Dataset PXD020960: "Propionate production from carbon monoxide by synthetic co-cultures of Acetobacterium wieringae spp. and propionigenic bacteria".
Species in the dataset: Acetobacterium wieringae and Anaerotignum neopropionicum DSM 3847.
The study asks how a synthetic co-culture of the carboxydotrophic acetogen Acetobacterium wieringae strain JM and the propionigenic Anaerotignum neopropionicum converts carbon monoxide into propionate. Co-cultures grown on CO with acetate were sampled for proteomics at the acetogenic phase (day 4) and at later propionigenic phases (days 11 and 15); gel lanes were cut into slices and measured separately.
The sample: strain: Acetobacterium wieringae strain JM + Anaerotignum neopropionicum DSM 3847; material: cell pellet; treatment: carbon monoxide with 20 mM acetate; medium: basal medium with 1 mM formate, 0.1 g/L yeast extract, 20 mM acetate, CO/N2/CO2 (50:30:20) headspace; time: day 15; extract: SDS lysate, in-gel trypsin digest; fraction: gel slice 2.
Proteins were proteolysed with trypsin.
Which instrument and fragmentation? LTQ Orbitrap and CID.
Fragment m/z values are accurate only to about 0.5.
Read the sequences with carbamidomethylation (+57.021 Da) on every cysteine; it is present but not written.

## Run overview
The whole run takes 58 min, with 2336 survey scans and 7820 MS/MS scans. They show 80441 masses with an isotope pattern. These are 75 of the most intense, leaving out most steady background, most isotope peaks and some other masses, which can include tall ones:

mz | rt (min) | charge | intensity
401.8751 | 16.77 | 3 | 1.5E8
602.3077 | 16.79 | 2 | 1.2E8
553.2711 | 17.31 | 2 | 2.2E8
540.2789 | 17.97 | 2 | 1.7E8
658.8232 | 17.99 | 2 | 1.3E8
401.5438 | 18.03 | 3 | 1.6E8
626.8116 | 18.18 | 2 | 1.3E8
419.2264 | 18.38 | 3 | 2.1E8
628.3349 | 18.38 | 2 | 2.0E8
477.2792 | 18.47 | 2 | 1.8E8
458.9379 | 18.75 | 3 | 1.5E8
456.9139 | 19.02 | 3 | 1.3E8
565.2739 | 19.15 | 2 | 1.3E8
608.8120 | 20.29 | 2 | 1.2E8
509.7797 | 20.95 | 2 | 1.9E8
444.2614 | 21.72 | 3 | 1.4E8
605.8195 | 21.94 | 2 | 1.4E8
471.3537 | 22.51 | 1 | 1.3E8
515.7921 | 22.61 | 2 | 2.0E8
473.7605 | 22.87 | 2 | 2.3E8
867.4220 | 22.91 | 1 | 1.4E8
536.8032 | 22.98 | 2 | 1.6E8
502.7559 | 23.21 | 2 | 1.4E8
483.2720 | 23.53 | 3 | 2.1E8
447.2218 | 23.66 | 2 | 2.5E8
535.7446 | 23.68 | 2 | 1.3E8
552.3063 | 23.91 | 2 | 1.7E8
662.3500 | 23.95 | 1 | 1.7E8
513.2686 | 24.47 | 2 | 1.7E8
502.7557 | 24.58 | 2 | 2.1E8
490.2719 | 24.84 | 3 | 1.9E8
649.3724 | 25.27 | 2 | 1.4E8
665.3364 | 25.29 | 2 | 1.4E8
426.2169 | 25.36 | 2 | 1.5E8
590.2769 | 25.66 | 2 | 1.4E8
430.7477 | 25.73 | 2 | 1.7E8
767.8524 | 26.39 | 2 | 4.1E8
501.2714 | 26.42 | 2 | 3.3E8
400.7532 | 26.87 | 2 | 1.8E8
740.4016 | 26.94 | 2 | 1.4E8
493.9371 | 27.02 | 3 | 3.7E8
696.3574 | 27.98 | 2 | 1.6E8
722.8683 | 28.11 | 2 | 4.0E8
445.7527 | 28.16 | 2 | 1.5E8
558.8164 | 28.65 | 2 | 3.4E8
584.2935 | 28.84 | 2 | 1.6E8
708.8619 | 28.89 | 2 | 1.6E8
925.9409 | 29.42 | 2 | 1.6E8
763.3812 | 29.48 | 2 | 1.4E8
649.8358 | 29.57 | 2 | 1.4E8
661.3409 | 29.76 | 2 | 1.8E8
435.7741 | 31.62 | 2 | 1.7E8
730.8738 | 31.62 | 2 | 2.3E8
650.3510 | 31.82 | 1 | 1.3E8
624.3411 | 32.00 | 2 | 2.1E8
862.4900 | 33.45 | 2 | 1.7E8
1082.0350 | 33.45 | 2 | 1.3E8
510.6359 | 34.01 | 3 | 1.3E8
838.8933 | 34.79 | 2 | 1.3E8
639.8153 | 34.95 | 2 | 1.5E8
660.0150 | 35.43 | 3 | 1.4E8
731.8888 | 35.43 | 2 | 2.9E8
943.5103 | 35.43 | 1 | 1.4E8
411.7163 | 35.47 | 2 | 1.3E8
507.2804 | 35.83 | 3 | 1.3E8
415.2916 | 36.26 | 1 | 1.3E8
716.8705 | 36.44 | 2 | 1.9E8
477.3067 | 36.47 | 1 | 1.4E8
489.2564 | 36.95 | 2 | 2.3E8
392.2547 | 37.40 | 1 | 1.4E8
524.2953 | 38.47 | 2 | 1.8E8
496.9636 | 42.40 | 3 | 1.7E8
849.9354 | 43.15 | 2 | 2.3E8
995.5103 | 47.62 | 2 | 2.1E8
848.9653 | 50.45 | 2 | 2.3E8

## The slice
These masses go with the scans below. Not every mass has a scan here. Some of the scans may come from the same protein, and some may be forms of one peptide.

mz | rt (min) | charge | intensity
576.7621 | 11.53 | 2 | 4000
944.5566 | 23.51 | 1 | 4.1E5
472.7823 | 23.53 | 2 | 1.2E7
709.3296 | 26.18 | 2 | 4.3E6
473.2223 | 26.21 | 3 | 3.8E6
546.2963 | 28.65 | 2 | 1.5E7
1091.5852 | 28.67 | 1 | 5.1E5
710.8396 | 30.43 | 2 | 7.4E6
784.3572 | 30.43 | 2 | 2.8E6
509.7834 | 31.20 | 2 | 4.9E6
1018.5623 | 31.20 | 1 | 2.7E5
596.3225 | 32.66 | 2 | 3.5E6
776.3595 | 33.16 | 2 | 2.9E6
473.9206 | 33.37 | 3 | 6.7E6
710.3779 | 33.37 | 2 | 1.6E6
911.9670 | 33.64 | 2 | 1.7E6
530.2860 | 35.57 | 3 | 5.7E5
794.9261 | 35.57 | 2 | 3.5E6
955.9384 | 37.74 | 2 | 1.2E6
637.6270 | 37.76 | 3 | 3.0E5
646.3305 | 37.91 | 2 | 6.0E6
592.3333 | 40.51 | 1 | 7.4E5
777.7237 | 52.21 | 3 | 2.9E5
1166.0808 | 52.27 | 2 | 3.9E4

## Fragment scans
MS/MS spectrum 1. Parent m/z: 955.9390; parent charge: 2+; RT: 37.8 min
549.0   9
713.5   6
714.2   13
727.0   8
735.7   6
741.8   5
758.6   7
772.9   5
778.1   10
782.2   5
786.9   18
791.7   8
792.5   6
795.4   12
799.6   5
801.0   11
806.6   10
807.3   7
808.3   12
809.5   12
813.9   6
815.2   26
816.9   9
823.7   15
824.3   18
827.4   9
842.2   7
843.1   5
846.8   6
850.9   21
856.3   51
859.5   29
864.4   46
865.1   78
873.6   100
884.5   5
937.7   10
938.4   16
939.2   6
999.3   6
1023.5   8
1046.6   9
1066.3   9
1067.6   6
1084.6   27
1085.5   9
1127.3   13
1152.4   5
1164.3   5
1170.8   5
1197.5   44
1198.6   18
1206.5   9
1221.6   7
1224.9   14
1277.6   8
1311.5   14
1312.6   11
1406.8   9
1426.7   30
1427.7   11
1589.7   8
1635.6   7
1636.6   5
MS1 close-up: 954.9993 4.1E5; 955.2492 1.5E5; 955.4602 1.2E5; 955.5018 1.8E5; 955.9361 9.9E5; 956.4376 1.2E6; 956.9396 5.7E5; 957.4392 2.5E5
Fragment matches: 714.2 = y6, 827.4 = y7 +I, 1221.6 = y11, 1406.8 = y13 +NA, 1635.6 = y16 +GGD, 884.5 = b9, 1084.6 = b11 +TV, 1197.5 = b12 +I, 1311.5 = b13 +N, 1426.7 = b14 +D, 1589.7 = b15 +Y, 795.4 = b15++, 1066.3 = b11-H2O, 1067.6 = b11-NH3, 864.4 = b17-H2O++, 856.3 = a9, 809.5 = y16-H2O++ or y7-H2O, 873.6 = b17++ or y17-H2O++, 1085.5 = b11 isotope, 1198.6 = b12 isotope, 1312.6 = b13 isotope, 1427.7 = b14 isotope, 1636.6 = y16 isotope
Top candidate: FQGGDNAGHTVINDYGVF
Probability correct: 99%
Source protein: Adenylosuccinate synthetase (purA, A0A5D0WUW0, Acetobacterium wieringae)

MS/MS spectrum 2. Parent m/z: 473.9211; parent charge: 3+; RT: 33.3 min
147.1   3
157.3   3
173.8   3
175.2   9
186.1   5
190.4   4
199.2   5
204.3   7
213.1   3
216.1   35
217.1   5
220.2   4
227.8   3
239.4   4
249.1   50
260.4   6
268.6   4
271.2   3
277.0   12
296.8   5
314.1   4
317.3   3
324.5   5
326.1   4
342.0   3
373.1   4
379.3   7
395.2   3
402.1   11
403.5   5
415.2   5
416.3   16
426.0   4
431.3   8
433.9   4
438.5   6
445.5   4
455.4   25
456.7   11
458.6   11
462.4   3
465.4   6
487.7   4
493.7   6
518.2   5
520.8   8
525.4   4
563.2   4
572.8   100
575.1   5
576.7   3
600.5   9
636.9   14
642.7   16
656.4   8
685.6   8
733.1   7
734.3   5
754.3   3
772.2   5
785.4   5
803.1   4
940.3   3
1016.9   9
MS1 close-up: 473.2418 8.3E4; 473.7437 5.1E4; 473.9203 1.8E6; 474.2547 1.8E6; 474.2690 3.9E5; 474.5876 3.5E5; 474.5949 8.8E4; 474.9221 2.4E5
Fragment matches: 147.1 = y1 +K, 402.1 = y7++, 458.6 = y8++ +L, 572.8 = y10++ +DL, 636.9 = y11++ +E, 277.0 = b2 +FE, 600.5 = b5-H2O, 249.1 = a2
Top candidate: FEDLLNLDNAKK
Probability correct: 90%
Source protein: Adenylosuccinate synthetase (purA, A0A5D0WUW0, Acetobacterium wieringae)

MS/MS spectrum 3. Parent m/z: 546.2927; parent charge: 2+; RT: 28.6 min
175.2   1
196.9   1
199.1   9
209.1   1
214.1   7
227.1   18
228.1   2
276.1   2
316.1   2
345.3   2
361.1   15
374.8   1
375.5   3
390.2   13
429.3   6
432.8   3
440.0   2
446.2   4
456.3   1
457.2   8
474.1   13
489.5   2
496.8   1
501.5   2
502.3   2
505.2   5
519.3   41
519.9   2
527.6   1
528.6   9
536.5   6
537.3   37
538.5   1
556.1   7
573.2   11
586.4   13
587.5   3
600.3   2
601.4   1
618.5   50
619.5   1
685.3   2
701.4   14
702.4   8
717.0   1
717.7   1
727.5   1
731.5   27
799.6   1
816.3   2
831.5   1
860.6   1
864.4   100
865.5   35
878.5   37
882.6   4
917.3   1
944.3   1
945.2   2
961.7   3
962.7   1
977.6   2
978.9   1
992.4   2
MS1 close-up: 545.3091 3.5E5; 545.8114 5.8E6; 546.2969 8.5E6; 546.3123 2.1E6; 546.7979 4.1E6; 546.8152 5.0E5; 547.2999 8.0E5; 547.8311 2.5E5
Fragment matches: 390.2 = y3 +NTR, 519.3 = y4 +E, 618.5 = y5 +V, 731.5 = y6 +L, 878.5 = y7 +F, 214.1 = b2 +VN, 361.1 = b3 +F, 474.1 = b4 +L, 573.2 = b5 +V, 816.3 = b7 +EN, 502.3 = y4-NH3, 457.2 = b4-NH3, 446.2 = a4, 537.3 = parent-H2O++, 619.5 = y5 isotope
Top candidate: VNFLVENTR
Probability correct: 90%
Source protein: DNA-directed RNA polymerase subunit alpha (rpoA, A0A1F2PLK1, Acetobacterium wieringae)

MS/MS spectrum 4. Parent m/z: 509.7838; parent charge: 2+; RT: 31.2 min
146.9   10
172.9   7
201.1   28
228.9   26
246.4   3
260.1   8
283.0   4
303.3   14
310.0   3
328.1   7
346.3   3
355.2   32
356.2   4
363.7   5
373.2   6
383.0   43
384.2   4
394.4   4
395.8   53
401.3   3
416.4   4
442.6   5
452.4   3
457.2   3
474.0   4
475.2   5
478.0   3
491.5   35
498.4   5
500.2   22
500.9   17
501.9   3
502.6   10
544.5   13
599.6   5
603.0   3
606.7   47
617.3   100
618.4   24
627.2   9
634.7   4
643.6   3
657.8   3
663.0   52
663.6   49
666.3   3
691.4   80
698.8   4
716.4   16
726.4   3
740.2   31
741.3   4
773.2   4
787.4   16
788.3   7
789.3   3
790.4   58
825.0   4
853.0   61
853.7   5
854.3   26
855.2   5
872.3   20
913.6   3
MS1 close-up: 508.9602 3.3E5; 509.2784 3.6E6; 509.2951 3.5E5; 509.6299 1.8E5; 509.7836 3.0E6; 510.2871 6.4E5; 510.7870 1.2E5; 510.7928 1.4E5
Fragment matches: 146.9 = y1 +K, 303.3 = y3 +GV, 416.4 = y4 +L, 544.5 = y5 +Q, 691.4 = y6 +M[Oxidation], 346.3 = y6++, 790.4 = y7 +V, 395.8 = y7++, 452.4 = y8++ +L, 228.9 = b2 +DL, 328.1 = b3 +V, 475.2 = b4 +M[Oxidation], 716.4 = b6 +QL, 872.3 = b8 +GV, 457.2 = b4-H2O, 201.1 = a2, 500.9 = parent-H2O++
Top candidate: DLVM[Oxidation]QLGVK
Probability correct: 99%
Source protein: Glutamine synthetase type III (FXB42_03820, A0A5D0WUB8, Acetobacterium wieringae)

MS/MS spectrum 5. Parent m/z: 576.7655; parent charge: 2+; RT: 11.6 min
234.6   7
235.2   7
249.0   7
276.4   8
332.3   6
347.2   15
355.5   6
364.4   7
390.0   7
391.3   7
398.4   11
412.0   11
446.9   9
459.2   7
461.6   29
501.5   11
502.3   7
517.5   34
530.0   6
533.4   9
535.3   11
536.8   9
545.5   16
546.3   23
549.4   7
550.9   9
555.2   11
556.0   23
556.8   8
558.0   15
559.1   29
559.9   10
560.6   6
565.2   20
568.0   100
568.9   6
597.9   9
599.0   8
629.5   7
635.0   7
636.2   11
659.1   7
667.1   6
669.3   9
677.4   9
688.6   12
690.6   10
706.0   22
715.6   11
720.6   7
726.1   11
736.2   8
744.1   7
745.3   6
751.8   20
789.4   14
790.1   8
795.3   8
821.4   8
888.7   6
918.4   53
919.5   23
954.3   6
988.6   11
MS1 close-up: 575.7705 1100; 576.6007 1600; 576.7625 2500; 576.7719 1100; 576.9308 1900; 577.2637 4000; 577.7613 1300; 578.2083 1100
Fragment matches: 332.3 = y3 +NAK, 688.6 = y6 +LNE, 789.4 = y7 +T, 918.4 = y8 +E, 533.4 = y9++ +M[Oxidation], 235.2 = b2 +SM[Oxidation], 821.4 = b7, 988.6 = b9-H2O, 568.0 = parent-H2O++, 919.5 = y8 isotope
Top candidate: SM[Oxidation]ETLNENAK
Probability correct: 98%
Source protein: Glutamine synthetase type III (FXB42_03820, A0A5D0WUB8, Acetobacterium wieringae)

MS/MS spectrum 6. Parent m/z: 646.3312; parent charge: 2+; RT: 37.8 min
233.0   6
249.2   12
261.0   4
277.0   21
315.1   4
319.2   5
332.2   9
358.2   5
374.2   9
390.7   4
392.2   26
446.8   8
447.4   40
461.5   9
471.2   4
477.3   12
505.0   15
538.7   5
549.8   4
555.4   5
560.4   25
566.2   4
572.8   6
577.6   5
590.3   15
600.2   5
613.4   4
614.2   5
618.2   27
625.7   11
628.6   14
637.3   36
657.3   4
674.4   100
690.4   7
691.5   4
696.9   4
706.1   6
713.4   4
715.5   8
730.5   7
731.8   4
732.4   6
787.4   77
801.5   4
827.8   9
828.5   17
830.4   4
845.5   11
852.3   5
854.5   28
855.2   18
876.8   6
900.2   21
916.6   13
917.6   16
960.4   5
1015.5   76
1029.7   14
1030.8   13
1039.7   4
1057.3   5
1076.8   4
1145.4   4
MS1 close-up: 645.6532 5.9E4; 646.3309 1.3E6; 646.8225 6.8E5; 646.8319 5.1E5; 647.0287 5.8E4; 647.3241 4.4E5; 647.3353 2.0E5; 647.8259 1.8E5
Fragment matches: 332.2 = y3 +NAK, 447.4 = y4 +D, 560.4 = y5 +L, 674.4 = y6 +N, 787.4 = y7 +L, 1015.5 = y9 +DL, 572.8 = y10++ +E, 277.0 = b2 +FE, 392.2 = b3 +D, 505.0 = b4 +L, 618.2 = b5 +L, 732.4 = b6 +N, 845.5 = b7 +L, 960.4 = b8 +D, 1145.4 = b10 +NA, 315.1 = y3-NH3, 657.3 = y6-NH3, 374.2 = b3-H2O, 600.2 = b5-H2O, 715.5 = b6-NH3, 828.5 = b7-NH3, 1057.3 = b9-NH3, 249.2 = a2, 477.3 = a4, 590.3 = a5, 637.3 = parent-H2O++
Top candidate: FEDLLNLDNAK
Probability correct: 99%
Source protein: Adenylosuccinate synthetase (purA, A0A5D0WUW0, Acetobacterium wieringae)

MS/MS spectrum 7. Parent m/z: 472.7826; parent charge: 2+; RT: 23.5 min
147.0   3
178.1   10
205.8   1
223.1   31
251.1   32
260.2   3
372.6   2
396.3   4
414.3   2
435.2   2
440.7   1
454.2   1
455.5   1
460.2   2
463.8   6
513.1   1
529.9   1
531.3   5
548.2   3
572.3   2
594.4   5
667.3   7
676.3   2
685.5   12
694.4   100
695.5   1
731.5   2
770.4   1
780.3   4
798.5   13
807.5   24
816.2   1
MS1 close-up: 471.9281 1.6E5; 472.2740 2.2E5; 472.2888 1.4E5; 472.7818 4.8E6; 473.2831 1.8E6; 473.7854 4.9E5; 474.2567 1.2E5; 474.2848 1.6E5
Fragment matches: 147.0 = y1 +K, 260.2 = y2 +L, 531.3 = y5 +ASL, 694.4 = y6 +Y, 807.5 = y7 +I, 251.1 = b2 +HI, 572.3 = b5 +YAS, 685.5 = b6 +L, 798.5 = b7 +L, 396.3 = b3-H2O, 667.3 = b6-H2O, 780.3 = b7-H2O, 223.1 = a2, 463.8 = parent-H2O++, 695.5 = y6 isotope
Top candidate: HIYASLLK
Probability correct: 99%
Source protein: Glutamine synthetase type III (FXB42_03820, A0A5D0WUB8, Acetobacterium wieringae)

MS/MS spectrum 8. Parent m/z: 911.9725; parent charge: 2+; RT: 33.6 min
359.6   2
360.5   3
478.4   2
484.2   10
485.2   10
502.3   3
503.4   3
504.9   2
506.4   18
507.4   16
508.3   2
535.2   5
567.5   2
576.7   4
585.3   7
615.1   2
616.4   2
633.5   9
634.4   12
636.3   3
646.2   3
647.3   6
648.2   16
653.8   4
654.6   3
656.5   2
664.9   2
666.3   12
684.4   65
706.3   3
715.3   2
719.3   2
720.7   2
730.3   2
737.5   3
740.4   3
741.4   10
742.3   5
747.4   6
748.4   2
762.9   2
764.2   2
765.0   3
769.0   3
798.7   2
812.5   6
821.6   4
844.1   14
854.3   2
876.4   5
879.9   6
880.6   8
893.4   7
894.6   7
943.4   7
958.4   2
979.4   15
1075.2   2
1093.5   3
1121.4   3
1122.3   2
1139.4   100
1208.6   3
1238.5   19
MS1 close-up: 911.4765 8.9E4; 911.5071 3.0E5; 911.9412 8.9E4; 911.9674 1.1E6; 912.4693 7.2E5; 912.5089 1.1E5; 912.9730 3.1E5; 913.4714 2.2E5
Fragment matches: 615.1 = y5, 730.3 = y6 +D, 844.1 = y7 +N, 943.4 = y8 +V, 1139.4 = y10 +PV, 1238.5 = y11 +V, 585.3 = b5, 684.4 = b6 +V, 880.6 = b8 +PV, 979.4 = b9 +V, 1093.5 = b10 +N, 1208.6 = b11 +D, 1121.4 = y10-H2O, 666.3 = b6-H2O, 656.5 = a6, 1122.3 = y10-H2O isotope
Top candidate: KLETIVPVVNDQM[Oxidation]ASY
Probability correct: 99%
Source protein: Adenylosuccinate synthetase (purA, A0A5D0WUW0, Acetobacterium wieringae)

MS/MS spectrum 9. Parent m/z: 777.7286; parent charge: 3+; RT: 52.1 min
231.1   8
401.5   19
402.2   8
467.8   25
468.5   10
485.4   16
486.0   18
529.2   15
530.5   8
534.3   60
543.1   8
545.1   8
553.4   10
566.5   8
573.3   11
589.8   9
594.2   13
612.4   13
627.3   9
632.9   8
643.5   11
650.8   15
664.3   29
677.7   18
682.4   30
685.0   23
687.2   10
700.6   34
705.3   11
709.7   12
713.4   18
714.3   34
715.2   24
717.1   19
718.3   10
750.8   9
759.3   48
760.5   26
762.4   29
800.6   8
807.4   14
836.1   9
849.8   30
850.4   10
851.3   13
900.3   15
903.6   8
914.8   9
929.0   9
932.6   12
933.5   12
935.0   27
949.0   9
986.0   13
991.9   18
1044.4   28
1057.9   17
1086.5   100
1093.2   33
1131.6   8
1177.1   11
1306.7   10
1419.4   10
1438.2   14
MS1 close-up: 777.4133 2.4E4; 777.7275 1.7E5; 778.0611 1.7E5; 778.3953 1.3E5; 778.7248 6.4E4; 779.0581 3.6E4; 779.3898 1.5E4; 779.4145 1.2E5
Fragment matches: 534.3 = y5, 932.6 = y9, 573.3 = y11++ +NV, 759.3 = y14++ +LEE, 807.4 = y15++ +P, 986.0 = y18++ +EDL, 529.2 = b9++, 594.2 = b10++ +E, 650.8 = b11++ +N, 800.6 = b14++ +VAE, 849.8 = b15++ +V, 935.0 = b17++ +VA, 991.9 = b18++ +N, 1093.2 = b20++ +AM, 714.3 = y7-H2O, 700.6 = b12++ or y19+++
Top candidate: TMKEDLPLEENVAEVVANAMK
Probability correct: 99%
Source protein: Glutamine synthetase type III (FXB42_03820, A0A5D0WUB8, Acetobacterium wieringae)

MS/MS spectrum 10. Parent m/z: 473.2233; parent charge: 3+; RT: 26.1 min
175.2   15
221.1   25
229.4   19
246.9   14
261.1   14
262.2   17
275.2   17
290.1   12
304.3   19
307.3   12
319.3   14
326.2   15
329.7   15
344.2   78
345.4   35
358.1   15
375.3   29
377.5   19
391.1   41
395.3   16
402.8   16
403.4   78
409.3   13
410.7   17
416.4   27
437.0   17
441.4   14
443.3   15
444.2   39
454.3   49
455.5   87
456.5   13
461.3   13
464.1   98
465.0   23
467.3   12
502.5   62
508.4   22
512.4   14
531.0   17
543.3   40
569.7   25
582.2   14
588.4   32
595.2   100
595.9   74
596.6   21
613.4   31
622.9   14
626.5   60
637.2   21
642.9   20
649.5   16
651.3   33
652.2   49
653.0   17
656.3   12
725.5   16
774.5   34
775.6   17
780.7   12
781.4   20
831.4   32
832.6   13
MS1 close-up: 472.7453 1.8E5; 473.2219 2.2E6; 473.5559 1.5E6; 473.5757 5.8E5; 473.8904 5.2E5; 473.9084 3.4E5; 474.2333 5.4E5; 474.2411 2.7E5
Fragment matches: 175.2 = y1 +R, 262.2 = y2 +S, 508.4 = y4 +MD, 637.2 = y5 +E, 319.3 = y5++, 403.4 = y7++ +PA, 613.4 = b5, 307.3 = b5++, 781.4 = b7 +PA, 391.1 = b7++, 512.4 = b4 or b9-H2O++
Top candidate: HNIFTPAEMDSR
Probability correct: 99%
Source protein: Glutamine synthetase type III (FXB42_03820, A0A5D0WUB8, Acetobacterium wieringae)

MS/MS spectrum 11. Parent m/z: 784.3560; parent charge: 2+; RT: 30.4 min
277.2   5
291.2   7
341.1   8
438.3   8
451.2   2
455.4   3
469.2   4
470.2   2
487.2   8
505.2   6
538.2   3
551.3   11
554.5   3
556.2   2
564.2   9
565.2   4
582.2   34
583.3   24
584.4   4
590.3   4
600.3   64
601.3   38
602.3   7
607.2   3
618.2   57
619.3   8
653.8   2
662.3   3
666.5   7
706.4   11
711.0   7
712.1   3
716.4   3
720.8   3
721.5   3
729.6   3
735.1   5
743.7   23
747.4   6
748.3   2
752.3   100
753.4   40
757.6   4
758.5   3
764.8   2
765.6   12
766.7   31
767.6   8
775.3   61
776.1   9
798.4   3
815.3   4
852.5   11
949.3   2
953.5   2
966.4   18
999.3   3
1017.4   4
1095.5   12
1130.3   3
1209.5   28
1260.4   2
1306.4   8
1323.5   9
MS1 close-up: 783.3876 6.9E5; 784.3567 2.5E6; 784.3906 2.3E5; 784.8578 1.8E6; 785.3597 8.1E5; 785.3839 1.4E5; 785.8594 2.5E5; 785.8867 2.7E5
Fragment matches: 291.2 = y3 +GSK, 438.3 = y4 +F, 551.3 = y5 +L, 753.4 = y7 +SD, 852.5 = y8 +V, 966.4 = y9 +N, 1095.5 = y10 +E, 1209.5 = y11 +N, 1323.5 = y12 +N, 662.3 = y12++, 711.0 = y13++ +P, 716.4 = b6, 815.3 = b7 +V, 1017.4 = b9 +SD, 341.1 = b3-H2O, 798.4 = b7-NH3, 999.3 = b9-H2O, 775.3 = parent-H2O++
Top candidate: M[Oxidation]PNNENVSDLFGSK
Probability correct: 99%
Source protein: Glutamine synthetase type III (FXB42_03820, A0A5D0WUB8, Acetobacterium wieringae)

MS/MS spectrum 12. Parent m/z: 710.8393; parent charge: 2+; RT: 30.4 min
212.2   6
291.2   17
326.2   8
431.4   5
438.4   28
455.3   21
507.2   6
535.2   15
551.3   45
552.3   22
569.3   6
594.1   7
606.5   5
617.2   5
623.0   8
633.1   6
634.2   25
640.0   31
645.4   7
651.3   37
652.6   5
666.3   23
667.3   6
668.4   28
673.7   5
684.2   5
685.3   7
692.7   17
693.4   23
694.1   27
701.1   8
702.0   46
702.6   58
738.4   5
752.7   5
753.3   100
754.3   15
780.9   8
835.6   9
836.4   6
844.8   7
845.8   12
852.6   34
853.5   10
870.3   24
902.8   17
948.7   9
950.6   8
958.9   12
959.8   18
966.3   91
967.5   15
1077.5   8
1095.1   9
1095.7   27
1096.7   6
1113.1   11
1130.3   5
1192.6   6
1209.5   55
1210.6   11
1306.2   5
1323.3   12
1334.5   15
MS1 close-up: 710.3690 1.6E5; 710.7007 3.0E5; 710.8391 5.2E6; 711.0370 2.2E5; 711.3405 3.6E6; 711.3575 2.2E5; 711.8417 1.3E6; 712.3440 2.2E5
Compared with scan 11, the neutral mass is about 147.03 Da lighter. Shared peaks include that scan's y3, y4, y5, y7, y8, y9, y10 and y11. Moved by the same mass: scan 11's b6 to 569.3 (b5 here), b7 to 668.4 (b6 here), b9 to 870.3 (b8 here).
Fragment matches: 291.2 = y3 +GSK, 438.4 = y4 +F, 551.3 = y5 +L, 666.3 = y6 +D, 753.3 = y7 +S, 852.6 = y8 +V, 966.3 = y9 +N, 1095.7 = y10 +E, 1209.5 = y11 +N, 212.2 = b2 +PN, 326.2 = b3 +N, 455.3 = b4 +E, 569.3 = b5 +N, 668.4 = b6 +V, 870.3 = b8 +SD, 1077.5 = y10-H2O, 1192.6 = y11-NH3, 651.3 = b6-NH3, 738.4 = b7-NH3, 702.0 = parent-H2O++, 667.3 = y6 isotope, 754.3 = y7 isotope, 853.5 = y8 isotope, 967.5 = y9 isotope, 1096.7 = y10 isotope, 1210.6 = y11 isotope
Top candidate: PNNENVSDLFGSK
Probability correct: 99%
Source protein: Glutamine synthetase type III (FXB42_03820, A0A5D0WUB8, Acetobacterium wieringae)

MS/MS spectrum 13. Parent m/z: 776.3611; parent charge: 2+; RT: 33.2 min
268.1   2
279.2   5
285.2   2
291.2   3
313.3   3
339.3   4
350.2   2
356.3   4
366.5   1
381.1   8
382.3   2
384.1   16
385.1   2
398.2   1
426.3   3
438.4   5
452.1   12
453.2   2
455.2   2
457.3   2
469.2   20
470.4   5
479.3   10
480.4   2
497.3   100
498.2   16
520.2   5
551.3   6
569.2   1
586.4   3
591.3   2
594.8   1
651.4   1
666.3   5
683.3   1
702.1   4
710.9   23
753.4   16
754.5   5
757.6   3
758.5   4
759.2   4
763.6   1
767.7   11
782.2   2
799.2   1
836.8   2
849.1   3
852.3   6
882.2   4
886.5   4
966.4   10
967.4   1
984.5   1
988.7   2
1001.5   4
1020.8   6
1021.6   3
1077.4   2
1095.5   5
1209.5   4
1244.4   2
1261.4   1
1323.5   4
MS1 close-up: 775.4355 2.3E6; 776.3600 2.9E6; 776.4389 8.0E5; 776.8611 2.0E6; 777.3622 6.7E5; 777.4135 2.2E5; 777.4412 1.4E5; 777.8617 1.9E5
Against scan 11, this peptide measures about 15.99 Da lighter. The peaks in common include scan 11's y5, y7, y8, y9, y10, y11, y12 and y13++. Moved by the same mass: that scan's b9 to 1001.5.
Fragment matches: 291.2 = y3 +GSK, 438.4 = y4 +F, 551.3 = y5 +L, 666.3 = y6 +D, 753.4 = y7 +S, 852.3 = y8 +V, 966.4 = y9 +N, 1095.5 = y10 +E, 1209.5 = y11 +N, 1323.5 = y12 +N, 710.9 = y13++ +P, 586.4 = b5, 886.5 = b8 +NVS, 1001.5 = b9 +D, 754.5 = y7 isotope, 967.4 = y9 isotope
Top candidate: MPNNENVSDLFGSK
Probability correct: 99%
Source protein: Glutamine synthetase type III (FXB42_03820, A0A5D0WUB8, Acetobacterium wieringae)

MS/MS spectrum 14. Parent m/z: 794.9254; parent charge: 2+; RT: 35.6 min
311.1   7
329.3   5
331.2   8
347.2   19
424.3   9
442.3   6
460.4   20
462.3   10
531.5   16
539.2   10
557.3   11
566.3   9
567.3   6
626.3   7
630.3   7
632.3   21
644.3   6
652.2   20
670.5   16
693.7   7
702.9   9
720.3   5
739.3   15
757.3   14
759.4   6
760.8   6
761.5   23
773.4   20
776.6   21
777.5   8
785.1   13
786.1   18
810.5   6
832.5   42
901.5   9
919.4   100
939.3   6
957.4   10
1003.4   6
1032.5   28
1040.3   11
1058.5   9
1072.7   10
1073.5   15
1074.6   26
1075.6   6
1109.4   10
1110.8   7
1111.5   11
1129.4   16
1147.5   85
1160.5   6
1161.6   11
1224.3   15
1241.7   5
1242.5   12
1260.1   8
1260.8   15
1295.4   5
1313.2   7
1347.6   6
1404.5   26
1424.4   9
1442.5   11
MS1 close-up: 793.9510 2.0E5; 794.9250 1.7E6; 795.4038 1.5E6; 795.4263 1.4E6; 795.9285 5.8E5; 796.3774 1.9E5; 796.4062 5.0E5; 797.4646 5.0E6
Fragment matches: 347.2 = y3 +AEK, 531.5 = y5 +AL, 632.3 = y6 +T, 761.5 = y7 +E, 832.5 = y8 +A, 919.4 = y9 +S, 1032.5 = y10 +L, 1147.5 = y11 +D, 1260.8 = y12 +I, 1347.6 = y13 +S, 1404.5 = y14 +G, 702.9 = y14++, 759.4 = y15++ +I, 557.3 = b6, 670.5 = b7 +L, 757.3 = b8 +S, 957.4 = b10 +AE, 1058.5 = b11 +T, 1129.4 = b12 +A, 1242.5 = b13 +L, 1442.5 = b15 +AE, 901.5 = y9-H2O, 311.1 = b4-H2O, 424.3 = b5-H2O, 539.2 = b6-H2O, 652.2 = b7-H2O, 739.3 = b8-H2O, 810.5 = b9-H2O, 939.3 = b10-H2O, 1111.5 = b12-H2O, 460.4 = y4 or y9++, 786.1 = parent-H2O++
Top candidate: AIGSIDLSAETALAEK
Probability correct: 99%
Source protein: Glutamine synthetase type III (FXB42_03820, A0A5D0WUB8, Acetobacterium wieringae)

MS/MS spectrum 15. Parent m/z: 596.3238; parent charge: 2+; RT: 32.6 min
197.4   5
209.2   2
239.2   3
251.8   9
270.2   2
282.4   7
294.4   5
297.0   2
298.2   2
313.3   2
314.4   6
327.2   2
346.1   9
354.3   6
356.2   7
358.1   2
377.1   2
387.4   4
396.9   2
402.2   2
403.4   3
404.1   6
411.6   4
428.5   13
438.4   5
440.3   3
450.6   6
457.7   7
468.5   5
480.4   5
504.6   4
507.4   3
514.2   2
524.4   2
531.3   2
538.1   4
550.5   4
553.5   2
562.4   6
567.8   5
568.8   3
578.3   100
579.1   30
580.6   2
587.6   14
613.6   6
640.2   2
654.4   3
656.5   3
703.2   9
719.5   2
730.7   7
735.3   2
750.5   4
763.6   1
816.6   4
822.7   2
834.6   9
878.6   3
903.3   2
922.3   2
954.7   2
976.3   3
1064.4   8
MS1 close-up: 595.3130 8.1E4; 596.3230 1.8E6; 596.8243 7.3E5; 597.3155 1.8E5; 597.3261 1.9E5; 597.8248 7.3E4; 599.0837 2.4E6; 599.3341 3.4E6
Fragment matches: nothing assigned
Top candidate: not identified

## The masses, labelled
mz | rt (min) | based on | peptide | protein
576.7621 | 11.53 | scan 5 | SM[Oxidation]ETLNENAK | Glutamine synthetase type III (A0A5D0WUB8)
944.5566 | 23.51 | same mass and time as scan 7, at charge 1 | HIYASLLK | Glutamine synthetase type III (A0A5D0WUB8)
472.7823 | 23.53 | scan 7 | HIYASLLK | Glutamine synthetase type III (A0A5D0WUB8)
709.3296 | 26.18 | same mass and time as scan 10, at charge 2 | HNIFTPAEMDSR | Glutamine synthetase type III (A0A5D0WUB8)
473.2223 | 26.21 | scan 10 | HNIFTPAEMDSR | Glutamine synthetase type III (A0A5D0WUB8)
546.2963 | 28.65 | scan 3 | VNFLVENTR | rpoA
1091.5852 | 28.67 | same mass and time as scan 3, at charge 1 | VNFLVENTR | rpoA
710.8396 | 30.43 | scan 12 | PNNENVSDLFGSK | Glutamine synthetase type III (A0A5D0WUB8)
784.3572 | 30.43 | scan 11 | M[Oxidation]PNNENVSDLFGSK | Glutamine synthetase type III (A0A5D0WUB8)
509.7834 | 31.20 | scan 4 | DLVM[Oxidation]QLGVK | Glutamine synthetase type III (A0A5D0WUB8)
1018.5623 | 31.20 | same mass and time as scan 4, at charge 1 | DLVM[Oxidation]QLGVK | Glutamine synthetase type III (A0A5D0WUB8)
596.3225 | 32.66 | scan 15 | unassigned | -
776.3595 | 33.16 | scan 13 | MPNNENVSDLFGSK | Glutamine synthetase type III (A0A5D0WUB8)
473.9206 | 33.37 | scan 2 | FEDLLNLDNAKK | purA
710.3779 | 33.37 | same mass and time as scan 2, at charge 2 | FEDLLNLDNAKK | purA
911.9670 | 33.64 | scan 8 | KLETIVPVVNDQM[Oxidation]ASY | purA
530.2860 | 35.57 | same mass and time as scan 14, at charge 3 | AIGSIDLSAETALAEK | Glutamine synthetase type III (A0A5D0WUB8)
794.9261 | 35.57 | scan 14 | AIGSIDLSAETALAEK | Glutamine synthetase type III (A0A5D0WUB8)
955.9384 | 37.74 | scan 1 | FQGGDNAGHTVINDYGVF | purA
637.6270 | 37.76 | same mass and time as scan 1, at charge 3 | FQGGDNAGHTVINDYGVF | purA
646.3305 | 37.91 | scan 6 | FEDLLNLDNAK | purA
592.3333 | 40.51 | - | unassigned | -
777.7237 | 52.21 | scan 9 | TMKEDLPLEENVAEVVANAMK | Glutamine synthetase type III (A0A5D0WUB8)
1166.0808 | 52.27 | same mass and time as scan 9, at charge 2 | TMKEDLPLEENVAEVVANAMK | Glutamine synthetase type III (A0A5D0WUB8)

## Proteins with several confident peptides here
- Scans 1, 2, 6 and 8: 4 peptides of Adenylosuccinate synthetase (purA, A0A5D0WUW0, Acetobacterium wieringae). These scans cover residues 33-50 and 144-171 of its 422 residues.
- Scans 4, 5, 7, 9, 10, 11, 12, 13 and 14: 8 peptides of Glutamine synthetase type III (FXB42_03820, A0A5D0WUB8, Acetobacterium wieringae). These scans cover residues 1-14, 28-56, 166-175, 415-423, 550-561 and 608-623 of its 697 residues.